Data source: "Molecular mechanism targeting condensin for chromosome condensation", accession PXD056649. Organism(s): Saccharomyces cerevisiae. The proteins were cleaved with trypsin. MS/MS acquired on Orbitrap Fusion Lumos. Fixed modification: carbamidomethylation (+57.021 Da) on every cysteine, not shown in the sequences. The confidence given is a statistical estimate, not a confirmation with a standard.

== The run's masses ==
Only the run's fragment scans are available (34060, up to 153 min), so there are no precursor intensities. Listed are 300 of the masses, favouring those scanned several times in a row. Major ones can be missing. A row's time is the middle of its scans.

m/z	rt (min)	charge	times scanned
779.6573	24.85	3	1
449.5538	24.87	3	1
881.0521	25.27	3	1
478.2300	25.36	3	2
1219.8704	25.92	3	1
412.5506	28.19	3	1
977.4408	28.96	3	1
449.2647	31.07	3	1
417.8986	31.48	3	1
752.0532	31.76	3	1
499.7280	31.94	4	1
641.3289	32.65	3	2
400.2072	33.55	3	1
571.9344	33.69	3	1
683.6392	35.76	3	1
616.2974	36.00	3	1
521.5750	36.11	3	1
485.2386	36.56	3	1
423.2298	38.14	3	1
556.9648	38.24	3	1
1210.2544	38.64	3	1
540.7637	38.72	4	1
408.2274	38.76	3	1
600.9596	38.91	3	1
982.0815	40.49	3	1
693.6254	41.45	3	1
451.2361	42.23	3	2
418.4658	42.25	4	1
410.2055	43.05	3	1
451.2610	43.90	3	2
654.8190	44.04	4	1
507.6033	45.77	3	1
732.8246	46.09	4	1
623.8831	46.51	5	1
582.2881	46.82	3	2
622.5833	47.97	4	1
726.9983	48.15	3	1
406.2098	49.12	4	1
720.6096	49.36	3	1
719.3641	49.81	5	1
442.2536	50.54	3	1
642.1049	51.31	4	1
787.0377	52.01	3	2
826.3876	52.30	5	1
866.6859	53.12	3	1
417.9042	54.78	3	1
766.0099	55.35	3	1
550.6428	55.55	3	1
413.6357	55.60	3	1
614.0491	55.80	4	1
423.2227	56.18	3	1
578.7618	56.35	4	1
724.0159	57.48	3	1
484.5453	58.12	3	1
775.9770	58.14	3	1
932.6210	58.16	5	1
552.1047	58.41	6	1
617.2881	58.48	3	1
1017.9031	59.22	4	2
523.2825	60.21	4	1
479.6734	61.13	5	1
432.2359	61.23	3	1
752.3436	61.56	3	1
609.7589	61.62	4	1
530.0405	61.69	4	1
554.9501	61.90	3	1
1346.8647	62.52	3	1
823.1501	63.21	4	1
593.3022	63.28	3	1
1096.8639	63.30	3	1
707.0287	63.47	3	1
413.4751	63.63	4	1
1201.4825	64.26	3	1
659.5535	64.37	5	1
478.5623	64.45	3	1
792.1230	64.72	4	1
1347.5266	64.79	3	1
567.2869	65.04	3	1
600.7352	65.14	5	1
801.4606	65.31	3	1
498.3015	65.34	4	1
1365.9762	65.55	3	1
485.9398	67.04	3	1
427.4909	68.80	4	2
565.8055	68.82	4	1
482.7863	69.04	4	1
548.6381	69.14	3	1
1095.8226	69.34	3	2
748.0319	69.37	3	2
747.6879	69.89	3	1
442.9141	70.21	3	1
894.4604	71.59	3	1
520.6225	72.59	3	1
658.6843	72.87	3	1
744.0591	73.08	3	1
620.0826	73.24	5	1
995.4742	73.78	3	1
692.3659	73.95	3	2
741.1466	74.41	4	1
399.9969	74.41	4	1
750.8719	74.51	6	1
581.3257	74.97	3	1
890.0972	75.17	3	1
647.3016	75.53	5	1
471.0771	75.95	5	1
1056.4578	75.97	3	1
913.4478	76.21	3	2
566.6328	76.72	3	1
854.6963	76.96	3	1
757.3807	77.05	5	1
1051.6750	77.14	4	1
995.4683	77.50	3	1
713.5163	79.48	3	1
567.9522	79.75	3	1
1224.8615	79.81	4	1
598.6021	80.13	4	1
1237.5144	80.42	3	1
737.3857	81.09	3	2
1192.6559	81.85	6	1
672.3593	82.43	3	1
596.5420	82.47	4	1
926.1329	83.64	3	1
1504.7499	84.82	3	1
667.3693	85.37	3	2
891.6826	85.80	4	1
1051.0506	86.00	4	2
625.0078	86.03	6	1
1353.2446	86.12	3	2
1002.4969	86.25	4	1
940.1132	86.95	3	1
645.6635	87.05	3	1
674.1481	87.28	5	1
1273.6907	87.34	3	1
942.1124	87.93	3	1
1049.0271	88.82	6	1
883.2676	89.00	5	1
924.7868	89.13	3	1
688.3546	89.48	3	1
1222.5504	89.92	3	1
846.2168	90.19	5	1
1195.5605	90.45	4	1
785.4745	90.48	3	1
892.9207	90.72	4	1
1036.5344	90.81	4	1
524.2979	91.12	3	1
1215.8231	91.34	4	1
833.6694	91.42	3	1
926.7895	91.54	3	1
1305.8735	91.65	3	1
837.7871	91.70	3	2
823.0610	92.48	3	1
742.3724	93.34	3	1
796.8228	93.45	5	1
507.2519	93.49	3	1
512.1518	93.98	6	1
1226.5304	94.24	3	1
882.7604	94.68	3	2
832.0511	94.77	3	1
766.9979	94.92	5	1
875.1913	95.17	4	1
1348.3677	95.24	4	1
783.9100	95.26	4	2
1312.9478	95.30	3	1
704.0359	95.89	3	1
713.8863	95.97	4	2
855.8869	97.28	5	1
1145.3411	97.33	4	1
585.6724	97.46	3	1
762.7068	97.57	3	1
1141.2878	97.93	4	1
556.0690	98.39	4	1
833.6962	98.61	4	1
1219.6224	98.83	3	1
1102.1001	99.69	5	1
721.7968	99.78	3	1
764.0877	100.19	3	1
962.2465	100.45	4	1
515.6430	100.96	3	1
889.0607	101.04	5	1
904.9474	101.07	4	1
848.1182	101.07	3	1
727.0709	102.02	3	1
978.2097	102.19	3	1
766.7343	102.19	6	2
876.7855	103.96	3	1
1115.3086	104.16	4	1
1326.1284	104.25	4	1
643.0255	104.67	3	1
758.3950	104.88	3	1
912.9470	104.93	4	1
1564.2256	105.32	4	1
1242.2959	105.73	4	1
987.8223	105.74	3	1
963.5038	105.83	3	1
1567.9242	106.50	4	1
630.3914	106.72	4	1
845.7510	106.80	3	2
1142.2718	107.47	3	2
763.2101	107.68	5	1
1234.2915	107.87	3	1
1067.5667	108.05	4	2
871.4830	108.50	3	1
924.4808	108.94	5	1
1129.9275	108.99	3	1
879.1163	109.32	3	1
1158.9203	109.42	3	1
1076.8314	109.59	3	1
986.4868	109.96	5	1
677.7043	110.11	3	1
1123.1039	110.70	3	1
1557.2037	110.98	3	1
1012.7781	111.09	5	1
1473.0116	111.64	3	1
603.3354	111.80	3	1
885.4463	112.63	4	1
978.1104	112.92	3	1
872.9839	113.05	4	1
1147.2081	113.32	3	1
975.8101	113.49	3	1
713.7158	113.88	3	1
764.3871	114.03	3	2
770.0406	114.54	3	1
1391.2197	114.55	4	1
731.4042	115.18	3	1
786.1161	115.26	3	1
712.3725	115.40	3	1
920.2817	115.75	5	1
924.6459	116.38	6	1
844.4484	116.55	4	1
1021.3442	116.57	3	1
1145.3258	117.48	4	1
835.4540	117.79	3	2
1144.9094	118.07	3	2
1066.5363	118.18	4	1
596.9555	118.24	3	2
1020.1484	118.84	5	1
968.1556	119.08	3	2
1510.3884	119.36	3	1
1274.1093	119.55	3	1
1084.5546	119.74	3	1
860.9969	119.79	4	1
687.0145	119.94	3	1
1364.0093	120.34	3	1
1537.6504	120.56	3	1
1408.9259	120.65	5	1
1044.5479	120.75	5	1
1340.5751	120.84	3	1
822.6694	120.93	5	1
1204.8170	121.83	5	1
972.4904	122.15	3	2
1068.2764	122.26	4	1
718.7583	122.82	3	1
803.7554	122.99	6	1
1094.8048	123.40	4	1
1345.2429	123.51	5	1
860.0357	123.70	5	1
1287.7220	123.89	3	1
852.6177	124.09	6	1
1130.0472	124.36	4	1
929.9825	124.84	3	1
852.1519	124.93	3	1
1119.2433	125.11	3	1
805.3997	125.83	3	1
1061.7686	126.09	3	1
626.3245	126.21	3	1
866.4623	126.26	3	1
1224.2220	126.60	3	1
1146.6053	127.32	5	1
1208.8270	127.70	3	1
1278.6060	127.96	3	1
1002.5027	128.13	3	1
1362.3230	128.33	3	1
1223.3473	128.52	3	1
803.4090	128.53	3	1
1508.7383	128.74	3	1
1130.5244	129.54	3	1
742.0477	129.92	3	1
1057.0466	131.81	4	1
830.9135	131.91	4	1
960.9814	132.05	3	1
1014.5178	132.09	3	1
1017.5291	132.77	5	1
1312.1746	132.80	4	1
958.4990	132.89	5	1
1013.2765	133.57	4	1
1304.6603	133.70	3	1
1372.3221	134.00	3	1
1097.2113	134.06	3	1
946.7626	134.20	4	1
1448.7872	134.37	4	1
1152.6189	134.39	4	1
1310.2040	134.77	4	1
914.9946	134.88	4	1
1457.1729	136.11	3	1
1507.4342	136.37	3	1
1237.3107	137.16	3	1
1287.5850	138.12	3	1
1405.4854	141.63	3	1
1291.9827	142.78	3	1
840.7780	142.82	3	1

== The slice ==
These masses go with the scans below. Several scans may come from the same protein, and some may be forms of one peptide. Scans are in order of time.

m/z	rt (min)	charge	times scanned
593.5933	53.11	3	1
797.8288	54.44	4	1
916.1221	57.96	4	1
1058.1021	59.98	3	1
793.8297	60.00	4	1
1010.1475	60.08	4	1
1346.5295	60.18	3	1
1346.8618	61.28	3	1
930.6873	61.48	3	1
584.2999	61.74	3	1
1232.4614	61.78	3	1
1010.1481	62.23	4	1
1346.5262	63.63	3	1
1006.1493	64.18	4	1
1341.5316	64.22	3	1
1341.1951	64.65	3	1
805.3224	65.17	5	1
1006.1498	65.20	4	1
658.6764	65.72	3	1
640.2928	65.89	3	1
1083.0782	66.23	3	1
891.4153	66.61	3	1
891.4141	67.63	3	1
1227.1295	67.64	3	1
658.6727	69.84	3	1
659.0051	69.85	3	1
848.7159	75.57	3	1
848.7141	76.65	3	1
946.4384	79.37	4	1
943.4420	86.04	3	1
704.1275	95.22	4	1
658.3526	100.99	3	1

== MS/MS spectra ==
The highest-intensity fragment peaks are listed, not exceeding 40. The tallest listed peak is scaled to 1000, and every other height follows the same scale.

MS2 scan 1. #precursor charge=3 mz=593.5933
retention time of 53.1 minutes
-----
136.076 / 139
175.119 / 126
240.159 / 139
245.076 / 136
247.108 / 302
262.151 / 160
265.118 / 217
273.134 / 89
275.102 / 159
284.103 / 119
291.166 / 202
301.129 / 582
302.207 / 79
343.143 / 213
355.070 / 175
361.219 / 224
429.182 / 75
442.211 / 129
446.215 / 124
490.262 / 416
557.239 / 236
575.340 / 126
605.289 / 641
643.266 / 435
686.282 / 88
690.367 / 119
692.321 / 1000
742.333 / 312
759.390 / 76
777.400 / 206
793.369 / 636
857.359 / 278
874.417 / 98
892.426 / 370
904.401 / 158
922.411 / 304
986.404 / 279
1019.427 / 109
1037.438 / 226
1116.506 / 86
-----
Candidate peptides:
- YHPMNVDETSDEVSR [99%]
From: a variant or close relative of Structural maintenance of chromosomes protein 4 (SMC4, Q12267)
Annotated peaks:
175.119  y1
262.151  y2
361.219  y3
490.262  y4
605.289  y5
692.321  y6
793.369  y7
922.411  y8
1037.438  y9
301.129  b2
265.118  b4^2
643.266  b5
742.333  b6
857.359  b7
429.182  b7^2
986.404  b8
904.401  y8-H2O
1019.427  y9-H2O
273.134  a2
245.076  int. DE
343.143  int. PMN
442.211  int. PMNV
557.239  int. PMNVD
686.282  int. PMNVDE
136.076  Imm-Y

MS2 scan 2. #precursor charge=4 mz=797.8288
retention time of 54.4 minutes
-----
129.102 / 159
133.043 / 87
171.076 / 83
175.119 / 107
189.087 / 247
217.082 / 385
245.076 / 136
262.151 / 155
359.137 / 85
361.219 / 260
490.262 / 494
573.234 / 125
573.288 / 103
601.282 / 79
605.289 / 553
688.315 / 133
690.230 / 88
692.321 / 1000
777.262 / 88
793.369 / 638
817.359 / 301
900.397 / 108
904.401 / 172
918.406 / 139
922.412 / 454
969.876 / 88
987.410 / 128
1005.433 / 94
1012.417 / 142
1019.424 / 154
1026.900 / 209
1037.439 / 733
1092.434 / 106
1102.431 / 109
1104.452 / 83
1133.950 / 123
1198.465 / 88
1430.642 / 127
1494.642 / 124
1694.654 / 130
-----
Compared with scan 1, the neutral mass is about 1409.53 Da heavier. Recurring here: that scan's y2, y3, y4, y5, y6, y7, y8 and y9. Moved by the same mass, divided by the ion's charge: that scan's b4^2 to 969.876 (b16^2 here), b7^2 to 1133.950 (b19^2 here).
Candidate peptides:
- SEIKDDETSCDNYHPM[Oxidation]NVDETSDEVSR [99%]
From: a variant or close relative of Structural maintenance of chromosomes protein 4 (SMC4, Q12267)
Annotated peaks:
175.119  y1
262.151  y2
361.219  y3
490.262  y4
605.289  y5
692.321  y6
793.369  y7
922.412  y8
1037.439  y9
1494.642  y13
1012.417  y17^2
1092.434  y18^2
217.082  b2
573.288  b5
688.315  b6
817.359  b7
918.406  b8
1005.433  b9
1694.654  b14
969.876  b16^2
1026.900  b17^2
1133.950  b19^2
1198.465  b20^2
904.401  y8-H2O
1019.424  y9-H2O
1430.642  y13-CH4SO
900.397  b8-H2O
189.087  a2
245.076  int. DE
359.137  int. PM[Oxidation]N
573.234  int. PM[Oxidation]NVD
133.043  Imm-C(cam)

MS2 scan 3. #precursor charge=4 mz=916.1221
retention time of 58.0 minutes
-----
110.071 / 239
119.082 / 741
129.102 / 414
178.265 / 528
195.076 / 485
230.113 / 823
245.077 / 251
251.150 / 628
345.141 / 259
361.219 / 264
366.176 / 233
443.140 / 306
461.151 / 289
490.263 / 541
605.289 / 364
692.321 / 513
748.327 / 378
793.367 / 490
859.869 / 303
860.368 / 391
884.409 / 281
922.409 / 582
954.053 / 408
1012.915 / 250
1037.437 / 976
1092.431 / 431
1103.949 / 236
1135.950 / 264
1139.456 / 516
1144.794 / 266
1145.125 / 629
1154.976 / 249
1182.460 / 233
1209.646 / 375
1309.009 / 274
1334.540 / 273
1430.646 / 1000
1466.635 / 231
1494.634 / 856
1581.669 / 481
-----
Compared with scan 2, the neutral mass is about 473.17 Da heavier. Shared peaks include that scan's y4, y5, y6, y7, y8, y9, y13 and y18^2.
Candidate peptides:
- TQDESEIKDDETSCDNYHPM[Oxidation]NVDETSDEVSR [90%]
From: a variant or close relative of Structural maintenance of chromosomes protein 4 (SMC4, Q12267)
Annotated peaks:
361.219  y3
490.263  y4
605.289  y5
692.321  y6
793.367  y7
922.409  y8
1037.437  y9
1494.634  y13
1092.431  y18^2
1135.950  y19^2
1144.794  y29^3
230.113  b2
345.141  b3
1430.646  y13-CH4SO
1103.949  y19-CH4SO^2
461.151  int. DESE
110.071  Imm-H
1145.125  y29^3 isotope

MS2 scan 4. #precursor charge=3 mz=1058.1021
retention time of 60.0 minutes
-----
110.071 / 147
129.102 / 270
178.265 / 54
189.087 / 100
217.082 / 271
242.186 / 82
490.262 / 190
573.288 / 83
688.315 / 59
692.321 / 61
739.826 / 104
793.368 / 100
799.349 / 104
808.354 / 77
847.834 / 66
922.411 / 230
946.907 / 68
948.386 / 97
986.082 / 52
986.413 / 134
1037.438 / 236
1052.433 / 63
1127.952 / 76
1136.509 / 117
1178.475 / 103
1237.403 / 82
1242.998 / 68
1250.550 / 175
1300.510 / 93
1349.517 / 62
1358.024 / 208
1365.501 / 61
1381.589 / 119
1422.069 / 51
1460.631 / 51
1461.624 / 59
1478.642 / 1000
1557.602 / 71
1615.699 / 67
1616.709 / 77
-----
Against scan 2, this peptide measures about 16.00 Da lighter. The peaks in common include that scan's b2, b5, b6, y4, y6, y7, y8 and y9. Moved by the same mass: that scan's y13 to 1478.642.
Candidate peptides:
- SEIKDDETSCDNYHPMNVDETSDEVSR [99%]
From: a variant or close relative of Structural maintenance of chromosomes protein 4 (SMC4, Q12267)
Annotated peaks:
490.262  y4
692.321  y6
793.368  y7
922.411  y8
1037.438  y9
1136.509  y10
1250.550  y11
1381.589  y12
1478.642  y13
739.826  y13^2
1615.699  y14
808.354  y14^2
946.907  y16^2
1127.952  y19^2
1178.475  y20^2
1242.998  y21^2
1300.510  y22^2
1358.024  y23^2
1422.069  y24^2
948.386  y24^3
986.082  y25^3
217.082  b2
573.288  b5
688.315  b6
1557.602  b13
847.834  b14^2
1460.631  y13-H2O
1461.624  y13-NH3
1349.517  y23-NH3^2
799.349  b7-H2O
189.087  a2
1052.433  precursor-NH3^3
242.186  int. IK
110.071  Imm-H
986.413  y25^3 isotope
1616.709  y14 isotope

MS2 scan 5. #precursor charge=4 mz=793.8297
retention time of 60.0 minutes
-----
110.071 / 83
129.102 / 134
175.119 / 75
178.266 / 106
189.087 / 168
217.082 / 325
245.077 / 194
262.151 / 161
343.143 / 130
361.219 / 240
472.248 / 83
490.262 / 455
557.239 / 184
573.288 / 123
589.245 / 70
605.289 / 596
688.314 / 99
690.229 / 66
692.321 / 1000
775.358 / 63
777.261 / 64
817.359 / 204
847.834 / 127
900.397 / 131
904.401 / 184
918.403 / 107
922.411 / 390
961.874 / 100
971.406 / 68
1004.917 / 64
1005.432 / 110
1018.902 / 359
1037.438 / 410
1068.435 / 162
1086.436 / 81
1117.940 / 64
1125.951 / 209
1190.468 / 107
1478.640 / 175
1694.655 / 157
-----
Same neutral mass as scan 4, at another charge and at about the same time. The peaks in common include that scan's b5, b6, b14^2, y4, y6, y8, y9 and y13.
Candidate peptides:
- SEIKDDETSCDNYHPMNVDETSDEVSR [99%]
From: a variant or close relative of Structural maintenance of chromosomes protein 4 (SMC4, Q12267)
Annotated peaks:
175.119  y1
262.151  y2
361.219  y3
490.262  y4
605.289  y5
692.321  y6
922.411  y8
1037.438  y9
1478.640  y13
217.082  b2
573.288  b5
688.314  b6
817.359  b7
918.403  b8
1005.432  b9
1694.655  b14
847.834  b14^2
961.874  b16^2
1018.902  b17^2
1068.435  b18^2
1125.951  b19^2
1190.468  b20^2
472.248  y4-H2O
775.358  y7-H2O
904.401  y8-H2O
900.397  b8-H2O
189.087  a2
245.077  int. DE
343.143  int. PMN
557.239  int. PMNVD
110.071  Imm-H

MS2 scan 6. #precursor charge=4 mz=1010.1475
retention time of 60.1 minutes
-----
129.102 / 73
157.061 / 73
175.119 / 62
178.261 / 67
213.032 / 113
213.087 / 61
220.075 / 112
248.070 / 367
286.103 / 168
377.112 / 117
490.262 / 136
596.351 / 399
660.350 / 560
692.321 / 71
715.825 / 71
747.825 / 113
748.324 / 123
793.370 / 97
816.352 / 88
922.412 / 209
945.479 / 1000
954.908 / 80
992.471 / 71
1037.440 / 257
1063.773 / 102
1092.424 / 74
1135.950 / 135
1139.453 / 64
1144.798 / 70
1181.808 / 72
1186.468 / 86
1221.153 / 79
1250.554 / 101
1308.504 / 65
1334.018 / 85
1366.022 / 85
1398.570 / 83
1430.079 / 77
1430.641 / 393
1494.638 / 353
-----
Against scan 3, this peptide measures about 376.10 Da heavier. The peaks in common include that scan's y6, y7, y8, y9, y13, y18^2, y19^2 and y29^3.
Candidate peptides:
- SCETQDESEIKDDETSCDNYHPM[Oxidation]NVDETSDEVSR [98%]
From: a variant or close relative of Structural maintenance of chromosomes protein 4 (SMC4, Q12267)
Annotated peaks:
175.119  y1
490.262  y4
692.321  y6
793.370  y7
922.412  y8
1037.440  y9
1250.554  y11
1494.638  y13
747.825  y13^2
816.352  y14^2
954.908  y16^2
1092.424  y18^2
1135.950  y19^2
1186.468  y20^2
1308.504  y22^2
1366.022  y23^2
1430.079  y24^2
1144.798  y29^3
1221.153  y31^3
248.070  b2
377.112  b3
1430.641  y13-CH4SO
715.825  y13-CH4SO^2
1334.018  y23-CH4SO^2
220.075  a2
748.324  y13^2 isotope

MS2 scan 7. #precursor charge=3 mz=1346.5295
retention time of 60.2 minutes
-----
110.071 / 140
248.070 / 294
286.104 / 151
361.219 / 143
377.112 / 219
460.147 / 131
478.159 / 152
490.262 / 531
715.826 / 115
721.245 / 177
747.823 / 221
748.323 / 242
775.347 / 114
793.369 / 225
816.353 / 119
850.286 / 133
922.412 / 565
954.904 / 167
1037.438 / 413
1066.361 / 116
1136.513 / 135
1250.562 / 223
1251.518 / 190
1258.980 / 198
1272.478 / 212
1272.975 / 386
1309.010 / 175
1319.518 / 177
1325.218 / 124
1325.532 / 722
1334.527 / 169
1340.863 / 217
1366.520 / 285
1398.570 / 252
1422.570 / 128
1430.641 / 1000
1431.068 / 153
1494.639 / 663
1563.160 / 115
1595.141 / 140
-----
Same neutral mass as scan 6, in a different charge state and at about the same time. The peaks in common include scan 6's y4, y7, y8, y9, y13, y13^2, y14^2 and y16^2.
Candidate peptides:
- SCETQDESEIKDDETSCDNYHPM[Oxidation]NVDETSDEVSR [99%]
From: a variant or close relative of Structural maintenance of chromosomes protein 4 (SMC4, Q12267)
Annotated peaks:
361.219  y3
490.262  y4
793.369  y7
922.412  y8
1037.438  y9
1136.513  y10
1494.639  y13
747.823  y13^2
816.353  y14^2
954.904  y16^2
248.070  b2
377.112  b3
478.159  b4
721.245  b6
850.286  b7
1066.361  b9
1422.570  b12
1272.478  b21^2
1430.641  y13-CH4SO
715.826  y13-CH4SO^2
460.147  b4-H2O
1340.863  precursor-NH3^3
110.071  Imm-H
748.323  y13^2 isotope
1272.975  b21^2 isotope

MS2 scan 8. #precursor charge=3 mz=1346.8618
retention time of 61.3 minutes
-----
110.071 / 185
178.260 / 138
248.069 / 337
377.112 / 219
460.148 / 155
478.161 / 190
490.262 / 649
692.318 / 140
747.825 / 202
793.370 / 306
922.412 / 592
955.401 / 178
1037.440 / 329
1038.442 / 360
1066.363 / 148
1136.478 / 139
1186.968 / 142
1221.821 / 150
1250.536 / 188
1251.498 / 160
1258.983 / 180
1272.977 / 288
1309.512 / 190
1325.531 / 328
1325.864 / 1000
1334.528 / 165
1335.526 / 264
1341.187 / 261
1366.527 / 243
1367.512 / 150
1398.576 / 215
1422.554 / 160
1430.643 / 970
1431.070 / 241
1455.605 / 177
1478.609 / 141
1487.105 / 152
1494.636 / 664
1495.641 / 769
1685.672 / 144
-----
Relative to scan 7, this peptide measures about 1.00 Da heavier. The peaks in common include that scan's b9, b12, y4, y7, y8, y9, y13 and y13^2. Moved by the same mass, divided by the ion's charge: scan 7's b21^2 to 1272.977, y16^2 to 955.401.
Candidate peptides:
- SCETQDESEIKDDETSCDN[Deamidated]YHPM[Oxidation]NVDETSDEVSR [85%]
From: a variant or close relative of Structural maintenance of chromosomes protein 4 (SMC4, Q12267)
Annotated peaks:
490.262  y4
692.318  y6
793.370  y7
922.412  y8
1037.440  y9
1250.536  y11
1494.636  y13
747.825  y13^2
955.401  y16^2
1186.968  y20^2
1251.498  y21^2
1366.527  y23^2
1487.105  y25^2
248.069  b2
377.112  b3
478.161  b4
1066.363  b9
1422.554  b12
1272.977  b21^2
1430.643  y13-CH4SO
1478.609  y25-NH3^2
460.148  b4-H2O
1325.531  precursor-CH4SO^3
1341.187  precursor-NH3^3
110.071  Imm-H
1038.442  y9 isotope
1325.864  precursor-CH4SO^3 isotope
1495.641  y13 isotope

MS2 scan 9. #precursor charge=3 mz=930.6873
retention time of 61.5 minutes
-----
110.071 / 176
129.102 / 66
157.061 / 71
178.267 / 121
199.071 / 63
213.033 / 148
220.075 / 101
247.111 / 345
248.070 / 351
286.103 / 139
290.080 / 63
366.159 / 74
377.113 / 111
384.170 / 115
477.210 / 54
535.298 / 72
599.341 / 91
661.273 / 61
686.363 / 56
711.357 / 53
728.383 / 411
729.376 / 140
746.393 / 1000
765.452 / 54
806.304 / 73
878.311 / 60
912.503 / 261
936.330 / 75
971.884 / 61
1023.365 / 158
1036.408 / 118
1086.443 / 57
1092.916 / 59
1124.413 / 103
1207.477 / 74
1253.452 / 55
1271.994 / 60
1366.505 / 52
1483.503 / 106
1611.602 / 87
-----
Compared with scan 6, the neutral mass is about 1247.52 Da lighter. Shared peaks include that scan's b2 and b3. Shifted by that mass, divided by the ion's charge: scan 6's y13 to 247.111 (y2 here), y24^2 to 806.304 (y13^2 here).
Candidate peptides:
- SCETQDESEIKDDETSCDNYHPM [99%]
From: a variant or close relative of Structural maintenance of chromosomes protein 4 (SMC4, Q12267)
Annotated peaks:
247.111  y2
384.170  y3
661.273  y5
936.330  y7
1023.365  y8
1124.413  y9
1253.452  y10
1483.503  y12
1611.602  y13
806.304  y13^2
1092.916  y18^2
1207.477  y20^2
1271.994  y21^2
248.070  b2
377.113  b3
366.159  y3-H2O
220.075  a2
110.071  Imm-H

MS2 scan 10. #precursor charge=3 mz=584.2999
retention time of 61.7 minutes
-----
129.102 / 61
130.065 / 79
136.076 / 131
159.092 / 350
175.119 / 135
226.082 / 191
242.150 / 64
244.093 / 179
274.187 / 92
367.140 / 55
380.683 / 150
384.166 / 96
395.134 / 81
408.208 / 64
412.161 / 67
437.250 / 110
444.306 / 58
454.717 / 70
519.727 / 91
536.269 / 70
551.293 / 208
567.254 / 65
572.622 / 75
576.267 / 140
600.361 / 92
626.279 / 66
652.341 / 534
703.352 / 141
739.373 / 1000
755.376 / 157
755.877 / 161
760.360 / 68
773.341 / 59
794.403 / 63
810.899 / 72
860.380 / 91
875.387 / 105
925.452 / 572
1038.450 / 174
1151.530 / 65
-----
Candidate peptides:
- VELQKIYDSHQSSSK selected as M+2 [90%]
From: a variant or close relative of Structural maintenance of chromosomes protein 4 (SMC4, Q12267)
Annotated peaks:
408.208  y4
536.269  y5
760.360  y7
380.683  y7^2
875.387  y8
1038.450  y9
519.727  y9^2
1151.530  y10
576.267  y10^2
129.102  y1-H2O
136.076  Imm-Y

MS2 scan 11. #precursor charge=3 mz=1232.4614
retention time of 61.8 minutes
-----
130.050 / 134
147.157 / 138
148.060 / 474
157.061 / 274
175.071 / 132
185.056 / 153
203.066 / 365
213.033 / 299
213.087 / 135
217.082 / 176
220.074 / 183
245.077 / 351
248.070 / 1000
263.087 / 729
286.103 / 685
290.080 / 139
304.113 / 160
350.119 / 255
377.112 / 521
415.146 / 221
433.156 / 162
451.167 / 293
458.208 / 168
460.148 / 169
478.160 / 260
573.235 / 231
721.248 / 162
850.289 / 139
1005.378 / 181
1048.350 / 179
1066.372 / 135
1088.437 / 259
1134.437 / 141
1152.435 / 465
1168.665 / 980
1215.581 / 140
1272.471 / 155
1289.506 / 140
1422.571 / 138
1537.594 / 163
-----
Relative to scan 6, the neutral mass is about 342.20 Da lighter. Shared peaks include that scan's b2 and b3. Shifted by that mass: scan 6's y4 to 148.060 (y1 here), y6 to 350.119 (y3 here), y7 to 451.167 (y4 here), y13 to 1152.435 (y10 here).
Candidate peptides:
- SCETQDESEIKDDETSCDNYHPM[Oxidation]NVDETSDE [90%]
From: a variant or close relative of Structural maintenance of chromosomes protein 4 (SMC4, Q12267)
Annotated peaks:
148.060  y1
263.087  y2
350.119  y3
451.167  y4
1152.435  y10
1289.506  y11
248.070  b2
377.112  b3
478.160  b4
721.248  b6
850.289  b7
1066.372  b9
1422.571  b12
1537.594  b13
1272.471  b21^2
130.050  y1-H2O
245.077  y2-H2O
433.156  y4-H2O
1088.437  y10-CH4SO
460.148  b4-H2O
1048.350  b9-H2O
220.074  a2
175.071  int. SD-CO
185.056  int. SD-H2O
203.066  int. SD
217.082  int. ES
286.103  int. TSD-H2O
290.080  int. CE
304.113  int. TSD
458.208  int. PM[Oxidation]NV
573.235  int. PM[Oxidation]NVD

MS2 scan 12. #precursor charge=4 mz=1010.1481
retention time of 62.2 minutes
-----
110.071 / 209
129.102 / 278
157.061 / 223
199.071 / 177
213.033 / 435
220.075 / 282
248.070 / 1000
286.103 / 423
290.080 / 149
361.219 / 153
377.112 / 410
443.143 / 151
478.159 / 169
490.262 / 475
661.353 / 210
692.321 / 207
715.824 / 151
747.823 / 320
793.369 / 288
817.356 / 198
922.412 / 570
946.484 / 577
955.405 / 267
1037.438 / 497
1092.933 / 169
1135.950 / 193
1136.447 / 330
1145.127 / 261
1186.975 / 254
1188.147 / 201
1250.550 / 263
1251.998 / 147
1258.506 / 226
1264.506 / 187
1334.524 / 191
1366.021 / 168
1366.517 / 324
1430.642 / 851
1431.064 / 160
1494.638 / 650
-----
Same precursor as scan 6, but 2 min later. Recurring here: scan 6's y7, y8, y9, y11, y13, y13^2, y19^2 and y23^2.
Candidate peptides:
- SCETQDESEIKDDETSCDNYHPM[Oxidation]NVDETSDEVSR [90%]
From: a variant or close relative of Structural maintenance of chromosomes protein 4 (SMC4, Q12267)
Annotated peaks:
361.219  y3
490.262  y4
692.321  y6
793.369  y7
922.412  y8
1037.438  y9
1250.550  y11
1494.638  y13
747.823  y13^2
1135.950  y19^2
1366.021  y23^2
248.070  b2
377.112  b3
478.159  b4
1430.642  y13-CH4SO
715.824  y13-CH4SO^2
220.075  a2
290.080  int. CE
110.071  Imm-H
1136.447  y19^2 isotope
1366.517  y23^2 isotope

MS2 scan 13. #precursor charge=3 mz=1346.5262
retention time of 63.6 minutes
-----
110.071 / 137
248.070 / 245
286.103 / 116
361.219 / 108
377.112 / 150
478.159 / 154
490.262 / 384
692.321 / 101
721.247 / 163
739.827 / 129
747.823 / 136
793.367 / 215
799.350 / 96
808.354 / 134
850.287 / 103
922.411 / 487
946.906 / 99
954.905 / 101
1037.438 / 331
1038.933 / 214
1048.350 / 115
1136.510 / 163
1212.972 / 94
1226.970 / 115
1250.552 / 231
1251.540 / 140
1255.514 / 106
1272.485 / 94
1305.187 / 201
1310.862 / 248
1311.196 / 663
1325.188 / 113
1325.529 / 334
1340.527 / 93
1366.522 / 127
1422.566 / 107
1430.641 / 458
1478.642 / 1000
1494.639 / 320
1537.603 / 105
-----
The same neutral mass as scan 6, at another charge, but 4 min later. The peaks in common include that scan's y6, y7, y8, y9, y11, y13, y13^2 and y16^2.
Candidate peptides:
- SCETQDESEIKDDETSCDNYHPM[Oxidation]NVDETSDEVSR [98%]
From: a variant or close relative of Structural maintenance of chromosomes protein 4 (SMC4, Q12267)
Annotated peaks:
361.219  y3
490.262  y4
692.321  y6
793.367  y7
922.411  y8
1037.438  y9
1136.510  y10
1250.552  y11
1494.639  y13
747.823  y13^2
954.905  y16^2
248.070  b2
377.112  b3
478.159  b4
721.247  b6
850.287  b7
1422.566  b12
1537.603  b13
1272.485  b21^2
1430.641  y13-CH4SO
1048.350  b9-H2O
1325.188  precursor-CH4SO^3
1340.527  precursor-H2O^3
110.071  Imm-H
1325.529  precursor-CH4SO^3 isotope

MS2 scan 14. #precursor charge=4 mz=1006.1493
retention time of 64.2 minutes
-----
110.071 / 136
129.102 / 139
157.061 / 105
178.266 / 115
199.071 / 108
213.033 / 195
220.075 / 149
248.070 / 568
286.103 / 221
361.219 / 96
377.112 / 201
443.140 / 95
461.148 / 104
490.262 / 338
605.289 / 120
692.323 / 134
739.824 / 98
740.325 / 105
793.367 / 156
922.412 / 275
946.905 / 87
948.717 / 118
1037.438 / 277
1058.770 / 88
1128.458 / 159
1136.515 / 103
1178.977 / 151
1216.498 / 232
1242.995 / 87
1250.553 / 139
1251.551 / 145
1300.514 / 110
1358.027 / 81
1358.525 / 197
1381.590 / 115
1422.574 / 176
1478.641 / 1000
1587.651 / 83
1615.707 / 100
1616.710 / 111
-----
Relative to scan 13, the neutral mass is about 15.99 Da lighter. Shared peaks include scan 13's y3, y4, y6, y7, y8, y9, y10 and y11. Moved by the same mass, divided by the ion's charge: scan 13's y13 to 1478.641, y13^2 to 739.824, y16^2 to 946.905.
Candidate peptides:
- SCETQDESEIKDDETSCDNYHPMNVDETSDEVSR [99%]
From: a variant or close relative of Structural maintenance of chromosomes protein 4 (SMC4, Q12267)
Annotated peaks:
361.219  y3
490.262  y4
605.289  y5
692.323  y6
793.367  y7
922.412  y8
1037.438  y9
1136.515  y10
1250.553  y11
1381.590  y12
1478.641  y13
739.824  y13^2
1615.707  y14
946.905  y16^2
1242.995  y21^2
1300.514  y22^2
1358.027  y23^2
248.070  b2
377.112  b3
1422.574  b12
220.075  a2
461.148  int. DESE
110.071  Imm-H
740.325  y13^2 isotope
1251.551  y11 isotope
1358.525  y23^2 isotope
1616.710  y14 isotope

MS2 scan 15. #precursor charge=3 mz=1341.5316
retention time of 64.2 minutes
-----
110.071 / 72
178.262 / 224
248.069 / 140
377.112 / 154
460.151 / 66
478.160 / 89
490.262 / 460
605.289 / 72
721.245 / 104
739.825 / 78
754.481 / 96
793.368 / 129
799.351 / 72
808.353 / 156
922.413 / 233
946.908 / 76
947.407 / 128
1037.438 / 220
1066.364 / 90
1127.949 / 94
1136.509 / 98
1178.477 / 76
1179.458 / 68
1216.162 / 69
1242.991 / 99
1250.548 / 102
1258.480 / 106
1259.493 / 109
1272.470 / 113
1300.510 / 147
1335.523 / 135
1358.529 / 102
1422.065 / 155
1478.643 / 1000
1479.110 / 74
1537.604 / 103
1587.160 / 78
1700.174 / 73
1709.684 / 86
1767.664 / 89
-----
Candidate peptides:
- SCETQDESEIKDDETSCDNYHPMNVDETSDEVSR selected as M+1 [99%]
From: a variant or close relative of Structural maintenance of chromosomes protein 4 (SMC4, Q12267)
Annotated peaks:
490.262  y4
605.289  y5
793.368  y7
922.413  y8
1037.438  y9
1136.509  y10
1250.548  y11
1478.643  y13
739.825  y13^2
808.353  y14^2
946.908  y16^2
1127.949  y19^2
1178.477  y20^2
1242.991  y21^2
1300.510  y22^2
1422.065  y24^2
248.069  b2
377.112  b3
478.160  b4
721.245  b6
1066.364  b9
1537.604  b13
1272.470  b21^2
799.351  y14-H2O^2
460.151  b4-H2O
1335.523  precursor-NH3^3
110.071  Imm-H
947.407  y16^2 isotope

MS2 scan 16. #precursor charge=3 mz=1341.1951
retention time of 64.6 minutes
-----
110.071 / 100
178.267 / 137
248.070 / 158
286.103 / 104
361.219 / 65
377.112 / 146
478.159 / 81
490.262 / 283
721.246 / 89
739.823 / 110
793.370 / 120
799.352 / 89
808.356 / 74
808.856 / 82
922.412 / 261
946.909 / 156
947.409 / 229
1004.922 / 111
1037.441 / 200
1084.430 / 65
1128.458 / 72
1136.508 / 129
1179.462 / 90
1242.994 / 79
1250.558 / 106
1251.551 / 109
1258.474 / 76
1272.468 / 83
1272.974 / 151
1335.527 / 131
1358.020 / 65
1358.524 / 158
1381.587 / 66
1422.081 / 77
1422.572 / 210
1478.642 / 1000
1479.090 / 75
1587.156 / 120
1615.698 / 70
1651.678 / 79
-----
The same neutral mass as scan 14, at another charge and at about the same time. Recurring here: that scan's y11, y12, y13, y13^2, y14, y16^2, y21^2 and y23^2.
Candidate peptides:
- SCETQDESEIKDDETSCDNYHPMNVDETSDEVSR [99%]
From: a variant or close relative of Structural maintenance of chromosomes protein 4 (SMC4, Q12267)
Annotated peaks:
361.219  y3
490.262  y4
793.370  y7
922.412  y8
1037.441  y9
1136.508  y10
1250.558  y11
1381.587  y12
1478.642  y13
739.823  y13^2
1615.698  y14
808.356  y14^2
946.909  y16^2
1084.430  y18^2
1242.994  y21^2
1358.020  y23^2
1422.081  y24^2
248.070  b2
377.112  b3
478.159  b4
721.246  b6
1179.462  b10
1422.572  b12
1272.468  b21^2
799.352  y14-H2O^2
1335.527  precursor-NH3^3
110.071  Imm-H
808.856  y14^2 isotope
947.409  y16^2 isotope
1251.551  y11 isotope
1272.974  b21^2 isotope
1358.524  y23^2 isotope

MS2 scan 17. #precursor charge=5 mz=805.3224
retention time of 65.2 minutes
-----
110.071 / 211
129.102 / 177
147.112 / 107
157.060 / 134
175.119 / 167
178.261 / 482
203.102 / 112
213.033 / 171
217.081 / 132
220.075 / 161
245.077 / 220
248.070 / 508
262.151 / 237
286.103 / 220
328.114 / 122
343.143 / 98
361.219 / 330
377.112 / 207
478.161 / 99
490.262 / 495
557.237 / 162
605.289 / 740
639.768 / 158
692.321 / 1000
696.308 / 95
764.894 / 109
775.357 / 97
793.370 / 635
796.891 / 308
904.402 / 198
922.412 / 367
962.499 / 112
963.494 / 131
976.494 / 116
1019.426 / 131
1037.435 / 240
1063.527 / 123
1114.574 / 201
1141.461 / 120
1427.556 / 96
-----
Candidate peptides:
- SCETQDESEIKDDETSCDNYHPMNVDETSDEVSR selected as M+1 [90%]
From: a variant or close relative of Structural maintenance of chromosomes protein 4 (SMC4, Q12267)
Annotated peaks:
175.119  y1
262.151  y2
361.219  y3
490.262  y4
605.289  y5
692.321  y6
793.370  y7
922.412  y8
1037.435  y9
248.070  b2
377.112  b3
478.161  b4
775.357  y7-H2O
904.402  y8-H2O
1019.426  y9-H2O
220.075  a2
217.081  int. ES
245.077  int. DE
343.143  int. PMN
557.237  int. PMNVD
110.071  Imm-H

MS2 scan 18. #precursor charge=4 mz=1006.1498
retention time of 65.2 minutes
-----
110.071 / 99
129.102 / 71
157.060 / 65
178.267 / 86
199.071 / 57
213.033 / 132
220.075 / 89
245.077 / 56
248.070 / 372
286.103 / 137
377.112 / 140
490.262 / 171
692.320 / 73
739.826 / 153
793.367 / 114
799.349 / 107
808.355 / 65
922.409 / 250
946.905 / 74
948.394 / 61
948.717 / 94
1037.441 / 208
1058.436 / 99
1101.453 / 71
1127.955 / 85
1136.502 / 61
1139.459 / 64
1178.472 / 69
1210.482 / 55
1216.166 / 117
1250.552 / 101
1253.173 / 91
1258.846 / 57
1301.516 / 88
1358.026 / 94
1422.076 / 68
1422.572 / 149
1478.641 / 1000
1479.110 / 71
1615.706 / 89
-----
Same precursor as scan 14. Shared peaks include that scan's y9, y10, y11, y13, y13^2, y14, y16^2 and y23^2.
Candidate peptides:
- SCETQDESEIKDDETSCDNYHPMNVDETSDEVSR [99%]
From: a variant or close relative of Structural maintenance of chromosomes protein 4 (SMC4, Q12267)
Annotated peaks:
490.262  y4
692.320  y6
793.367  y7
922.409  y8
1037.441  y9
1136.502  y10
1250.552  y11
1478.641  y13
739.826  y13^2
1615.706  y14
808.355  y14^2
946.905  y16^2
1127.955  y19^2
1178.472  y20^2
1358.026  y23^2
1422.076  y24^2
948.394  y24^3
1139.459  y29^3
1258.846  y32^3
248.070  b2
377.112  b3
1422.572  b12
799.349  y14-H2O^2
220.075  a2
245.077  int. DE
110.071  Imm-H

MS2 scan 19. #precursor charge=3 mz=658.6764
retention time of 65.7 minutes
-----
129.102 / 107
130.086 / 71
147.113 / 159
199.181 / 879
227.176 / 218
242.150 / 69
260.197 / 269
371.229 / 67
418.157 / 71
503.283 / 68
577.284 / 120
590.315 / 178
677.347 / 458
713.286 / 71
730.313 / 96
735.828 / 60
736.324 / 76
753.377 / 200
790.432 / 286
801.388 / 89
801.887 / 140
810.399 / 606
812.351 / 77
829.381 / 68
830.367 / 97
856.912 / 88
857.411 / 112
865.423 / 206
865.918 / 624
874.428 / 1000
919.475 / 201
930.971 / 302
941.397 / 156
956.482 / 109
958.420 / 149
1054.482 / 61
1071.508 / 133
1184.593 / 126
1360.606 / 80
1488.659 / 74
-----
Candidate peptides:
- LLQNSERDVELSSNELK [99%]
From: a variant or close relative of Structural maintenance of chromosomes protein 4 (SMC4, Q12267)
Annotated peaks:
147.113  y1
260.197  y2
503.283  y4
590.315  y5
677.347  y6
790.432  y7
919.475  y8
753.377  y13^2
810.399  y14^2
874.428  y15^2
930.971  y16^2
227.176  b2
956.482  b8
1184.593  b10
129.102  y1-H2O
130.086  y1-NH3
371.229  y3-H2O
801.388  y14-H2O^2
801.887  y14-NH3^2
865.423  y15-H2O^2
865.918  y15-NH3^2
199.181  a2
242.150  int. LQ
418.157  int. SSNE

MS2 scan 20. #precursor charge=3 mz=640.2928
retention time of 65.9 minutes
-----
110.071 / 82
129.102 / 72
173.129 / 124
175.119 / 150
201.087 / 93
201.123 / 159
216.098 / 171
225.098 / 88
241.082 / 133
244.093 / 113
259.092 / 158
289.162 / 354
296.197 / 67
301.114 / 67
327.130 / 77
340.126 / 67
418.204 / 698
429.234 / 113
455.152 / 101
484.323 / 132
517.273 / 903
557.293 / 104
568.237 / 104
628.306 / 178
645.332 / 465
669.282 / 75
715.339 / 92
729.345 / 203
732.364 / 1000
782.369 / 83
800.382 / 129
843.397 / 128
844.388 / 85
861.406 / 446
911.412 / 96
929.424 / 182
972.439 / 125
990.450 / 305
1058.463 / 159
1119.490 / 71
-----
Candidate peptides:
- LSLDQGDAEEESQVENR [99%]
From: a variant or close relative of Structural maintenance of chromosomes protein 4 (SMC4, Q12267)
Annotated peaks:
175.119  y1
289.162  y2
418.204  y3
517.273  y4
645.332  y5
732.364  y6
861.406  y7
990.450  y8
1119.490  y9
201.123  b2
429.234  b4
557.293  b5
729.345  b7
800.382  b8
929.424  b9
1058.463  b10
628.306  y5-NH3
715.339  y6-NH3
843.397  y7-H2O
844.388  y7-NH3
972.439  y8-H2O
296.197  b3-H2O
782.369  b8-H2O
911.412  b9-H2O
173.129  a2
201.087  int. AE
216.098  int. SQ
241.082  int. EE-H2O
244.093  int. DQ
259.092  int. EE
301.114  int. DQG

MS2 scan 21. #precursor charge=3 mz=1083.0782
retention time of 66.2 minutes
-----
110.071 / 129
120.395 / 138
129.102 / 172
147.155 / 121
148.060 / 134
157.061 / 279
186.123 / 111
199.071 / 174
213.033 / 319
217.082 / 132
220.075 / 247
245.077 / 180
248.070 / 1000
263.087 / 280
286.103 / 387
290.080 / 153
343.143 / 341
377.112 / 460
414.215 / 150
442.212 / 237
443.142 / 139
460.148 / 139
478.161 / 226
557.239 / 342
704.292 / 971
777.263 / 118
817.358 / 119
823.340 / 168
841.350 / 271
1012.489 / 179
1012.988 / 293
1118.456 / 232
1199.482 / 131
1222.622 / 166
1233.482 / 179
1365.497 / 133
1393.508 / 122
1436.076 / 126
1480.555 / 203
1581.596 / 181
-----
Compared with scan 9, the neutral mass is about 457.17 Da heavier. Recurring here: that scan's b2 and b3. Moved by the same mass: scan 9's y2 to 704.292 (y6 here), y3 to 841.350 (y7 here), y5 to 1118.456 (y9 here), y7 to 1393.508 (y11 here), y8 to 1480.555 (y12 here).
Candidate peptides:
- SCETQDESEIKDDETSCDNYHPMNVDE [99%]
From: a variant or close relative of Structural maintenance of chromosomes protein 4 (SMC4, Q12267)
Annotated peaks:
148.060  y1
263.087  y2
704.292  y6
841.350  y7
1118.456  y9
1233.482  y10
1393.508  y11
1480.555  y12
1581.596  y13
1199.482  y20^2
1436.076  y24^2
248.070  b2
377.112  b3
478.161  b4
245.077  y2-H2O
823.340  y7-H2O
460.148  b4-H2O
220.075  a2
199.071  int. ES-H2O
217.082  int. ES
290.080  int. CE
343.143  int. PMN
442.212  int. PMNV
557.239  int. PMNVD
110.071  Imm-H

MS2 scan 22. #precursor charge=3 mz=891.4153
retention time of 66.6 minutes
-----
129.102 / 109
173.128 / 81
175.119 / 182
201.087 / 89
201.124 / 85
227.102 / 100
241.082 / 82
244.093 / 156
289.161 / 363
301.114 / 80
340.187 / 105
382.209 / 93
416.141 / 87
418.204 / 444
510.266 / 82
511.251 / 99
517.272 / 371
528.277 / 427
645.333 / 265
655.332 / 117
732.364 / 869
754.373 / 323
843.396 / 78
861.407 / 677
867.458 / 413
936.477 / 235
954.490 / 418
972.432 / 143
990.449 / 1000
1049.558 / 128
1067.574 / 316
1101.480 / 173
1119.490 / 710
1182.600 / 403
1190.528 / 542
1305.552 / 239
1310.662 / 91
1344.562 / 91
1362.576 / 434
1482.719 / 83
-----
Against scan 20, the neutral mass is about 753.37 Da heavier. Shared peaks include scan 20's y2, y3, y4, y5, y6, y7, y8 and y9. Shifted by that mass: scan 20's b2 to 954.490 (b9 here), b4 to 1182.600 (b11 here), b5 to 1310.662 (b12 here), b7 to 1482.719 (b14 here).
Candidate peptides:
- KAAQEPELSLDQGDAEEESQVENR [99%]
From: a variant or close relative of Structural maintenance of chromosomes protein 4 (SMC4, Q12267)
Annotated peaks:
175.119  y1
289.161  y2
418.204  y3
517.272  y4
645.333  y5
732.364  y6
861.407  y7
990.449  y8
1119.490  y9
1190.528  y10
1305.552  y11
1362.576  y12
528.277  b5
754.373  b7
867.458  b8
954.490  b9
1067.574  b10
1182.600  b11
1310.662  b12
1482.719  b14
843.396  y7-H2O
972.432  y8-H2O
1101.480  y9-H2O
1344.562  y12-H2O
382.209  b4-NH3
510.266  b5-H2O
511.251  b5-NH3
936.477  b9-H2O
1049.558  b10-H2O
173.128  int. LS-CO
201.087  int. AE
201.124  int. LS
227.102  int. EP
244.093  int. DQ
301.114  int. DQG
340.187  int. PEL
416.141  int. DQGD
655.332  int. PELSLD

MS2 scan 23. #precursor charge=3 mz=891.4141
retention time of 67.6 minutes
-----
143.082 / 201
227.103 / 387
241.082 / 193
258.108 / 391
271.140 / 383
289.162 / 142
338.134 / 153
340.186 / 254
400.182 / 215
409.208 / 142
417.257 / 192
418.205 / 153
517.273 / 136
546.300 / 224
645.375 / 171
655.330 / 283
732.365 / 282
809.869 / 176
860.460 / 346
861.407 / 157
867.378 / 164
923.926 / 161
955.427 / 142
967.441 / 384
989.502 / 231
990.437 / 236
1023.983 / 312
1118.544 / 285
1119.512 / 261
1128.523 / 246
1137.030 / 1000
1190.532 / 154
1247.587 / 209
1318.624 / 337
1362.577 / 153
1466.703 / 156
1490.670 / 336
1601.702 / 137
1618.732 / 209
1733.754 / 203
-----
Candidate peptides: no peptide assigned

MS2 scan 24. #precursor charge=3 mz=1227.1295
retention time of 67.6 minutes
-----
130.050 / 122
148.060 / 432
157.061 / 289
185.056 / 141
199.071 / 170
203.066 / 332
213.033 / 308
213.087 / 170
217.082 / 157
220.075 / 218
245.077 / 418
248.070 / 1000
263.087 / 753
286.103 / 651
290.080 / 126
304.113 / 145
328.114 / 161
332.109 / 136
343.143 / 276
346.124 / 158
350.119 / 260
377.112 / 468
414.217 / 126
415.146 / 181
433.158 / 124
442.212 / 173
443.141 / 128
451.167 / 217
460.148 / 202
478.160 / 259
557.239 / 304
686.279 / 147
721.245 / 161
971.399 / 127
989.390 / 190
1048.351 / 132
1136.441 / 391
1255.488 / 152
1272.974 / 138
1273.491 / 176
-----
Compared with scan 11, this peptide measures about 16.00 Da lighter. Recurring here: that scan's b2, b3, b4, b6, y1, y2, y3 and y4. Shifted by that mass: scan 11's y10 to 1136.441, y11 to 1273.491.
Candidate peptides:
- SCETQDESEIKDDETSCDNYHPMNVDETSDE [90%]
From: a variant or close relative of Structural maintenance of chromosomes protein 4 (SMC4, Q12267)
Annotated peaks:
148.060  y1
263.087  y2
350.119  y3
451.167  y4
1136.441  y10
1273.491  y11
248.070  b2
377.112  b3
478.160  b4
721.245  b6
130.050  y1-H2O
245.077  y2-H2O
332.109  y3-H2O
433.158  y4-H2O
1255.488  y11-H2O
460.148  b4-H2O
1048.351  b9-H2O
220.075  a2
185.056  int. SD-H2O
199.071  int. ES-H2O
203.066  int. SD
217.082  int. ES
286.103  int. TSD-H2O
290.080  int. CE
304.113  int. TSD
328.114  int. ESE-H2O
343.143  int. PMN
346.124  int. ESE
442.212  int. PMNV
557.239  int. PMNVD
686.279  int. PMNVDE

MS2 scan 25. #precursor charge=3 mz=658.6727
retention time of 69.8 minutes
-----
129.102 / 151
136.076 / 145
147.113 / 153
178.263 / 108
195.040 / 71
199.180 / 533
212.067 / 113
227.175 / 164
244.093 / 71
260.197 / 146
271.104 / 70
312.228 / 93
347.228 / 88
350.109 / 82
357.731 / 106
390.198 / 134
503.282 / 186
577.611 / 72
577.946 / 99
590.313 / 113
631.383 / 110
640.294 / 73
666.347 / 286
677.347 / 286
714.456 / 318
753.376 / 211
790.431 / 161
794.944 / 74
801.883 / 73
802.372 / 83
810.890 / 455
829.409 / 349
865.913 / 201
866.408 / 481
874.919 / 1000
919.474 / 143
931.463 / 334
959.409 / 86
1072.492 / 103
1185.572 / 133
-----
Same precursor as scan 19, but 4 min later. Recurring here: scan 19's y1, y2, y4, y5, y6, y7, y8 and y13^2.
Candidate peptides:
- LLQNSERDVELSSNELK [90%]
From: a variant or close relative of Structural maintenance of chromosomes protein 4 (SMC4, Q12267)
Annotated peaks:
147.113  y1
260.197  y2
503.282  y4
590.313  y5
677.347  y6
790.431  y7
919.474  y8
753.376  y13^2
227.175  b2
129.102  y1-H2O
801.883  y14-NH3^2
865.913  y15-NH3^2
199.180  a2

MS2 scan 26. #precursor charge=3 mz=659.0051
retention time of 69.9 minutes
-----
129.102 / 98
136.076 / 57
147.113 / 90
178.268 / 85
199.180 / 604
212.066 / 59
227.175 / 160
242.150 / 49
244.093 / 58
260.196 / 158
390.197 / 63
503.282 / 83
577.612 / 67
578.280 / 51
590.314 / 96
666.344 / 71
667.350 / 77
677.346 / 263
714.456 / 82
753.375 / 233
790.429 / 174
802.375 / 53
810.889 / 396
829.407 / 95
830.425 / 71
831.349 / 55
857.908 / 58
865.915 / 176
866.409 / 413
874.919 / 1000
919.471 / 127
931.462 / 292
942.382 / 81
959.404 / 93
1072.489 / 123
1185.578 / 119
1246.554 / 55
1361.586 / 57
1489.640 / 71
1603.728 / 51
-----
Compared with scan 19, the neutral mass is about 0.99 Da heavier. The peaks in common include that scan's y1, y2, y4, y5, y6, y7, y8 and y13^2. Shifted by that mass, divided by the ion's charge: that scan's b10 to 1185.578, y14^2 to 810.889, y15^2 to 874.919, y16^2 to 931.462.
Candidate peptides:
- LLQN[Deamidated]SERDVELSSNELK [98%]
From: a variant or close relative of Structural maintenance of chromosomes protein 4 (SMC4, Q12267)
Annotated peaks:
147.113  y1
260.196  y2
503.282  y4
590.314  y5
677.346  y6
790.429  y7
919.471  y8
753.375  y13^2
810.889  y14^2
874.919  y15^2
931.462  y16^2
227.175  b2
1185.578  b10
129.102  y1-H2O
802.375  y14-NH3^2
865.915  y15-H2O^2
866.409  y15-NH3^2
199.180  a2
242.150  int. LQ
244.093  int. QN[Deamidated]

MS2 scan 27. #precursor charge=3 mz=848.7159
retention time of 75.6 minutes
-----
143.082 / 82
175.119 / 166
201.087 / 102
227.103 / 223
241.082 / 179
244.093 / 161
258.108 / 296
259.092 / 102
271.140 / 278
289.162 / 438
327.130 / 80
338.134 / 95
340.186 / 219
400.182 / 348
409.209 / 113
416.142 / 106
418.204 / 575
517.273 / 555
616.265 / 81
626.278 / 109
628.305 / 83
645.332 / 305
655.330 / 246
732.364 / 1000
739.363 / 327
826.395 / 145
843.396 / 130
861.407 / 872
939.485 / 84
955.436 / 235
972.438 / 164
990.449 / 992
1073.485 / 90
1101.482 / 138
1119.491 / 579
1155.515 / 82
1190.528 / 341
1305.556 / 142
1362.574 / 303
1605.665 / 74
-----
Against scan 22, this peptide measures about 128.10 Da lighter. Shared peaks include that scan's y5, y6, y7, y8, y9, y10, y11 and y12. Moved by the same mass: scan 22's b5 to 400.182 (b4 here), b7 to 626.278 (b6 here), b8 to 739.363 (b7 here), b9 to 826.395 (b8 here), b10 to 939.485 (b9 here).
Candidate peptides:
- AAQEPELSLDQGDAEEESQVENR [99%]
From: a variant or close relative of Structural maintenance of chromosomes protein 4 (SMC4, Q12267)
Annotated peaks:
175.119  y1
289.162  y2
418.204  y3
517.273  y4
645.332  y5
732.364  y6
861.407  y7
990.449  y8
1119.491  y9
1190.528  y10
1305.556  y11
1362.574  y12
1605.665  y14
143.082  b2
271.140  b3
400.182  b4
626.278  b6
739.363  b7
826.395  b8
939.485  b9
628.305  y5-NH3
843.396  y7-H2O
972.438  y8-H2O
1101.482  y9-H2O
201.087  int. AE
227.103  int. EP
241.082  int. EE-H2O
244.093  int. DQ
258.108  int. QE
259.092  int. EE
340.186  int. PEL
416.142  int. DQGD
655.330  int. PELSLD

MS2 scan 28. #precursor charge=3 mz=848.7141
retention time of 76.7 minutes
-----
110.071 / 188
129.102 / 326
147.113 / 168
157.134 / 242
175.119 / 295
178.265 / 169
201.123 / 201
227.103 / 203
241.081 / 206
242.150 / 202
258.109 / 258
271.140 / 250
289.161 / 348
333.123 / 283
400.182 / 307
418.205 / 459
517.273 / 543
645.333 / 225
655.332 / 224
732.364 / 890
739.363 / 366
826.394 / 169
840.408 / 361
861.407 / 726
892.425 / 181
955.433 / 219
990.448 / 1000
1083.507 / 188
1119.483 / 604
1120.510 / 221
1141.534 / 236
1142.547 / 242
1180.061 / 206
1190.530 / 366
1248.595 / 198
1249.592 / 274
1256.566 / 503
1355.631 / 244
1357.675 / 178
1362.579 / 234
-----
Same precursor as scan 27. The peaks in common include that scan's y4, y5, y6, y7, y8, y9, y10 and y12.
Candidate peptides:
- AAQEPELSLDQGDAEEESQVENR [99%]
From: a variant or close relative of Structural maintenance of chromosomes protein 4 (SMC4, Q12267)
Annotated peaks:
175.119  y1
289.161  y2
418.205  y3
517.273  y4
645.333  y5
732.364  y6
861.407  y7
990.448  y8
1119.483  y9
1190.530  y10
1362.579  y12
271.140  b3
400.182  b4
739.363  b7
826.394  b8
201.123  int. LS
227.103  int. EP
258.109  int. QE
655.332  int. PELSLD

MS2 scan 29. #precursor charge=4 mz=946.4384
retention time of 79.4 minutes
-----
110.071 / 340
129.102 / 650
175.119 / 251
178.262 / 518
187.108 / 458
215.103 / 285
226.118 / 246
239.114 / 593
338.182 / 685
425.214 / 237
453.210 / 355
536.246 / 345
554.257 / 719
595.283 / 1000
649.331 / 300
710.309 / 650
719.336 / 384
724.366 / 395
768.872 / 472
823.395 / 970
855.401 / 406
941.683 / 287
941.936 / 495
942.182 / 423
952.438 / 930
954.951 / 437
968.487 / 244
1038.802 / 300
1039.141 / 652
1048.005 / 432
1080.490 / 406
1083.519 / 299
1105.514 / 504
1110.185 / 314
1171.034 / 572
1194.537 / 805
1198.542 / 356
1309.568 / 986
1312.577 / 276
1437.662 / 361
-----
Candidate peptides:
- DVTHTLGMLDDNKM[Oxidation]DSVNEDVKN[Deamidated]NQELDQEYR [75%]
- DVTHTLGMLDDNKM[Oxidation]DSVNEDVKNN[Deamidated]QELDQEYR [10%]
From: a variant or close relative of Structural maintenance of chromosomes protein 4 (SMC4, Q12267)
Annotated peaks under the best match:
175.119  y1
338.182  y2
595.283  y4
710.309  y5
823.395  y6
952.438  y7
1080.490  y8
1194.537  y9
1309.568  y10
1437.662  y11
719.336  y11^2
768.872  y12^2
215.103  b2
453.210  b4
554.257  b5
724.366  b7
855.401  b8
968.487  b9
1083.519  b10
1198.542  b11
1312.577  b12
536.246  b5-H2O
649.331  b6-H2O
187.108  a2
425.214  a4
239.114  int. TH
110.071  Imm-H

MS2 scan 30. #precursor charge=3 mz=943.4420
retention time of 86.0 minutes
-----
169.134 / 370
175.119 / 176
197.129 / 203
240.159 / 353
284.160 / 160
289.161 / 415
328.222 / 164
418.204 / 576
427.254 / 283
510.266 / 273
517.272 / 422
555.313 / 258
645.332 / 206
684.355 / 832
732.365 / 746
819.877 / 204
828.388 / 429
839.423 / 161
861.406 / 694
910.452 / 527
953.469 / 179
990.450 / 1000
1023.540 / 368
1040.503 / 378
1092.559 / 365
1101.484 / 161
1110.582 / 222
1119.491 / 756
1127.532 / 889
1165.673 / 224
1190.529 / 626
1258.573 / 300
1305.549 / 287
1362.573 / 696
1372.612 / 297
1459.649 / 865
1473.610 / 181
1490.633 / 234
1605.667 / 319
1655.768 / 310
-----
Relative to scan 22, the neutral mass is about 156.08 Da heavier. Recurring here: that scan's y5, y6, y7, y8, y9, y10, y11 and y12. Moved by the same mass: that scan's b9 to 1110.582 (b10 here).
Candidate peptides:
- RKAAQEPELSLDQGDAEEESQVENR [90%]
From: a variant or close relative of Structural maintenance of chromosomes protein 4 (SMC4, Q12267)
Annotated peaks:
175.119  y1
289.161  y2
418.204  y3
517.272  y4
645.332  y5
732.365  y6
861.406  y7
990.450  y8
1119.491  y9
1190.529  y10
1305.549  y11
1362.573  y12
1490.633  y13
1605.667  y14
1110.582  b10
1101.484  y9-H2O
1473.610  y13-NH3

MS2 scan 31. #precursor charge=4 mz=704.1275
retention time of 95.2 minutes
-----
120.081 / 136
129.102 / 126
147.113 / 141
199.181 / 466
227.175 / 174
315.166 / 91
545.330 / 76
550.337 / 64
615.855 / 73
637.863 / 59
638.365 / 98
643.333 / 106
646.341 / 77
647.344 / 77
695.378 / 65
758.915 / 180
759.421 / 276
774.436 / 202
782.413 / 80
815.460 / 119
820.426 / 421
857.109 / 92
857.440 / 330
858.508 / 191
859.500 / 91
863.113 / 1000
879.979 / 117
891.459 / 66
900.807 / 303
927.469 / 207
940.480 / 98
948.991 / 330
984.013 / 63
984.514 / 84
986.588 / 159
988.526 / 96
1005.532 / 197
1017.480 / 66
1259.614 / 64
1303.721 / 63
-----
Candidate peptides:
- LLQNSERDVELSSNELKVIEEQLK [99%]
From: a variant or close relative of Structural maintenance of chromosomes protein 4 (SMC4, Q12267)
Annotated peaks:
147.113  y1
646.341  y5
759.421  y6
986.588  y8
550.337  y9^2
758.915  y13^2
815.460  y14^2
879.979  y15^2
782.413  y20^3
820.426  y21^3
863.113  y22^3
900.807  y23^3
227.175  b2
129.102  y1-H2O
199.181  a2

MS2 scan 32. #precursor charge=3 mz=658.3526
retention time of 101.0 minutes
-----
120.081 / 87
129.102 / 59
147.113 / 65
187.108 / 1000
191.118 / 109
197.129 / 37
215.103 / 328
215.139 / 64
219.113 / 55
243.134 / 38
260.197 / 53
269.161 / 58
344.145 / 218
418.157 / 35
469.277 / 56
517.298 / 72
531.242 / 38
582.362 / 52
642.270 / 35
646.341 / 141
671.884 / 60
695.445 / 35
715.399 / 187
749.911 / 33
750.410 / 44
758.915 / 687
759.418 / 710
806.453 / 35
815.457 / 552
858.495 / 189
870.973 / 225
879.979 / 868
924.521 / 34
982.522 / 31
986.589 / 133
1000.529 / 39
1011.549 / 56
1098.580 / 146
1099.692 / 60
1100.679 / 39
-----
Relative to scan 31, this peptide measures about 840.44 Da lighter. Recurring here: that scan's y1, y5, y6, y8, y13^2, y14^2 and y15^2.
Candidate peptides:
- DVELSSNELKVIEEQLK [99%]
From: a variant or close relative of Structural maintenance of chromosomes protein 4 (SMC4, Q12267)
Annotated peaks:
147.113  y1
260.197  y2
517.298  y4
646.341  y5
759.418  y6
858.495  y7
986.589  y8
671.884  y11^2
715.399  y12^2
758.915  y13^2
815.457  y14^2
879.979  y15^2
215.103  b2
344.145  b3
129.102  y1-H2O
749.911  y13-H2O^2
806.453  y14-H2O^2
870.973  y15-H2O^2
187.108  a2
215.139  int. EL-CO
243.134  int. EL
418.157  int. SSNE
750.410  y13-H2O^2 isotope

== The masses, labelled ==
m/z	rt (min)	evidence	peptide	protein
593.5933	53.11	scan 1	YHPMNVDETSDEVSR	a variant or close relative of SMC4
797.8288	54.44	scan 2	SEIKDDETSCDNYHPM[Oxidation]NVDETSDEVSR	a variant or close relative of SMC4
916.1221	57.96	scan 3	TQDESEIKDDETSCDNYHPM[Oxidation]NVDETSDEVSR	a variant or close relative of SMC4
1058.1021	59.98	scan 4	SEIKDDETSCDNYHPMNVDETSDEVSR	a variant or close relative of SMC4
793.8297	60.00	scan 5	SEIKDDETSCDNYHPMNVDETSDEVSR	a variant or close relative of SMC4
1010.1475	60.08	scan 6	SCETQDESEIKDDETSCDNYHPM[Oxidation]NVDETSDEVSR	a variant or close relative of SMC4
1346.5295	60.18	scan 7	SCETQDESEIKDDETSCDNYHPM[Oxidation]NVDETSDEVSR	a variant or close relative of SMC4
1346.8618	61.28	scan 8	SCETQDESEIKDDETSCDN[Deamidated]YHPM[Oxidation]NVDETSDEVSR	a variant or close relative of SMC4
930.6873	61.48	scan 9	SCETQDESEIKDDETSCDNYHPM	a variant or close relative of SMC4
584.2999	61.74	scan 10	VELQKIYDSHQSSSK selected as M+2	a variant or close relative of SMC4
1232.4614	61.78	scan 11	SCETQDESEIKDDETSCDNYHPM[Oxidation]NVDETSDE	a variant or close relative of SMC4
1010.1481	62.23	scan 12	SCETQDESEIKDDETSCDNYHPM[Oxidation]NVDETSDEVSR	a variant or close relative of SMC4
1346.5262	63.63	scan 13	SCETQDESEIKDDETSCDNYHPM[Oxidation]NVDETSDEVSR	a variant or close relative of SMC4
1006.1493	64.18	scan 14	SCETQDESEIKDDETSCDNYHPMNVDETSDEVSR	a variant or close relative of SMC4
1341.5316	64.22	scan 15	SCETQDESEIKDDETSCDNYHPMNVDETSDEVSR selected as M+1	a variant or close relative of SMC4
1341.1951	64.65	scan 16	SCETQDESEIKDDETSCDNYHPMNVDETSDEVSR	a variant or close relative of SMC4
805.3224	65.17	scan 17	SCETQDESEIKDDETSCDNYHPMNVDETSDEVSR selected as M+1	a variant or close relative of SMC4
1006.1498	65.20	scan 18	SCETQDESEIKDDETSCDNYHPMNVDETSDEVSR	a variant or close relative of SMC4
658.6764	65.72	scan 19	LLQNSERDVELSSNELK	a variant or close relative of SMC4
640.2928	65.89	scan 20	LSLDQGDAEEESQVENR	a variant or close relative of SMC4
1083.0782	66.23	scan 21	SCETQDESEIKDDETSCDNYHPMNVDE	a variant or close relative of SMC4
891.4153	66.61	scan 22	KAAQEPELSLDQGDAEEESQVENR	a variant or close relative of SMC4
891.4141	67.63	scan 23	unknown	-
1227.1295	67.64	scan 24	SCETQDESEIKDDETSCDNYHPMNVDETSDE	a variant or close relative of SMC4
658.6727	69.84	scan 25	LLQNSERDVELSSNELK	a variant or close relative of SMC4
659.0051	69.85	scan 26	LLQN[Deamidated]SERDVELSSNELK	a variant or close relative of SMC4
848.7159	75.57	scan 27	AAQEPELSLDQGDAEEESQVENR	a variant or close relative of SMC4
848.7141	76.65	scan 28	AAQEPELSLDQGDAEEESQVENR	a variant or close relative of SMC4
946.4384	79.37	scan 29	DVTHTLGMLDDNKM[Oxidation]DSVNEDVKN[Deamidated]NQELDQEYR (uncertain)	a variant or close relative of SMC4
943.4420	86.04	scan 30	RKAAQEPELSLDQGDAEEESQVENR	a variant or close relative of SMC4
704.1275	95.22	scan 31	LLQNSERDVELSSNELKVIEEQLK	a variant or close relative of SMC4
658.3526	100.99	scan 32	DVELSSNELKVIEEQLK	a variant or close relative of SMC4

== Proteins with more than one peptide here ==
- Scans 1, 2, 3, 4, 5, 6, 7, 8, 9, 10, 11, 12, 13, 14, 15, 16, 17, 18, 19, 20, 21, 22, 24, 25, 26, 27, 28, 29, 30, 31 and 32: 16 peptides of Structural maintenance of chromosomes protein 4 (SMC4, Q12267) or of its close relatives.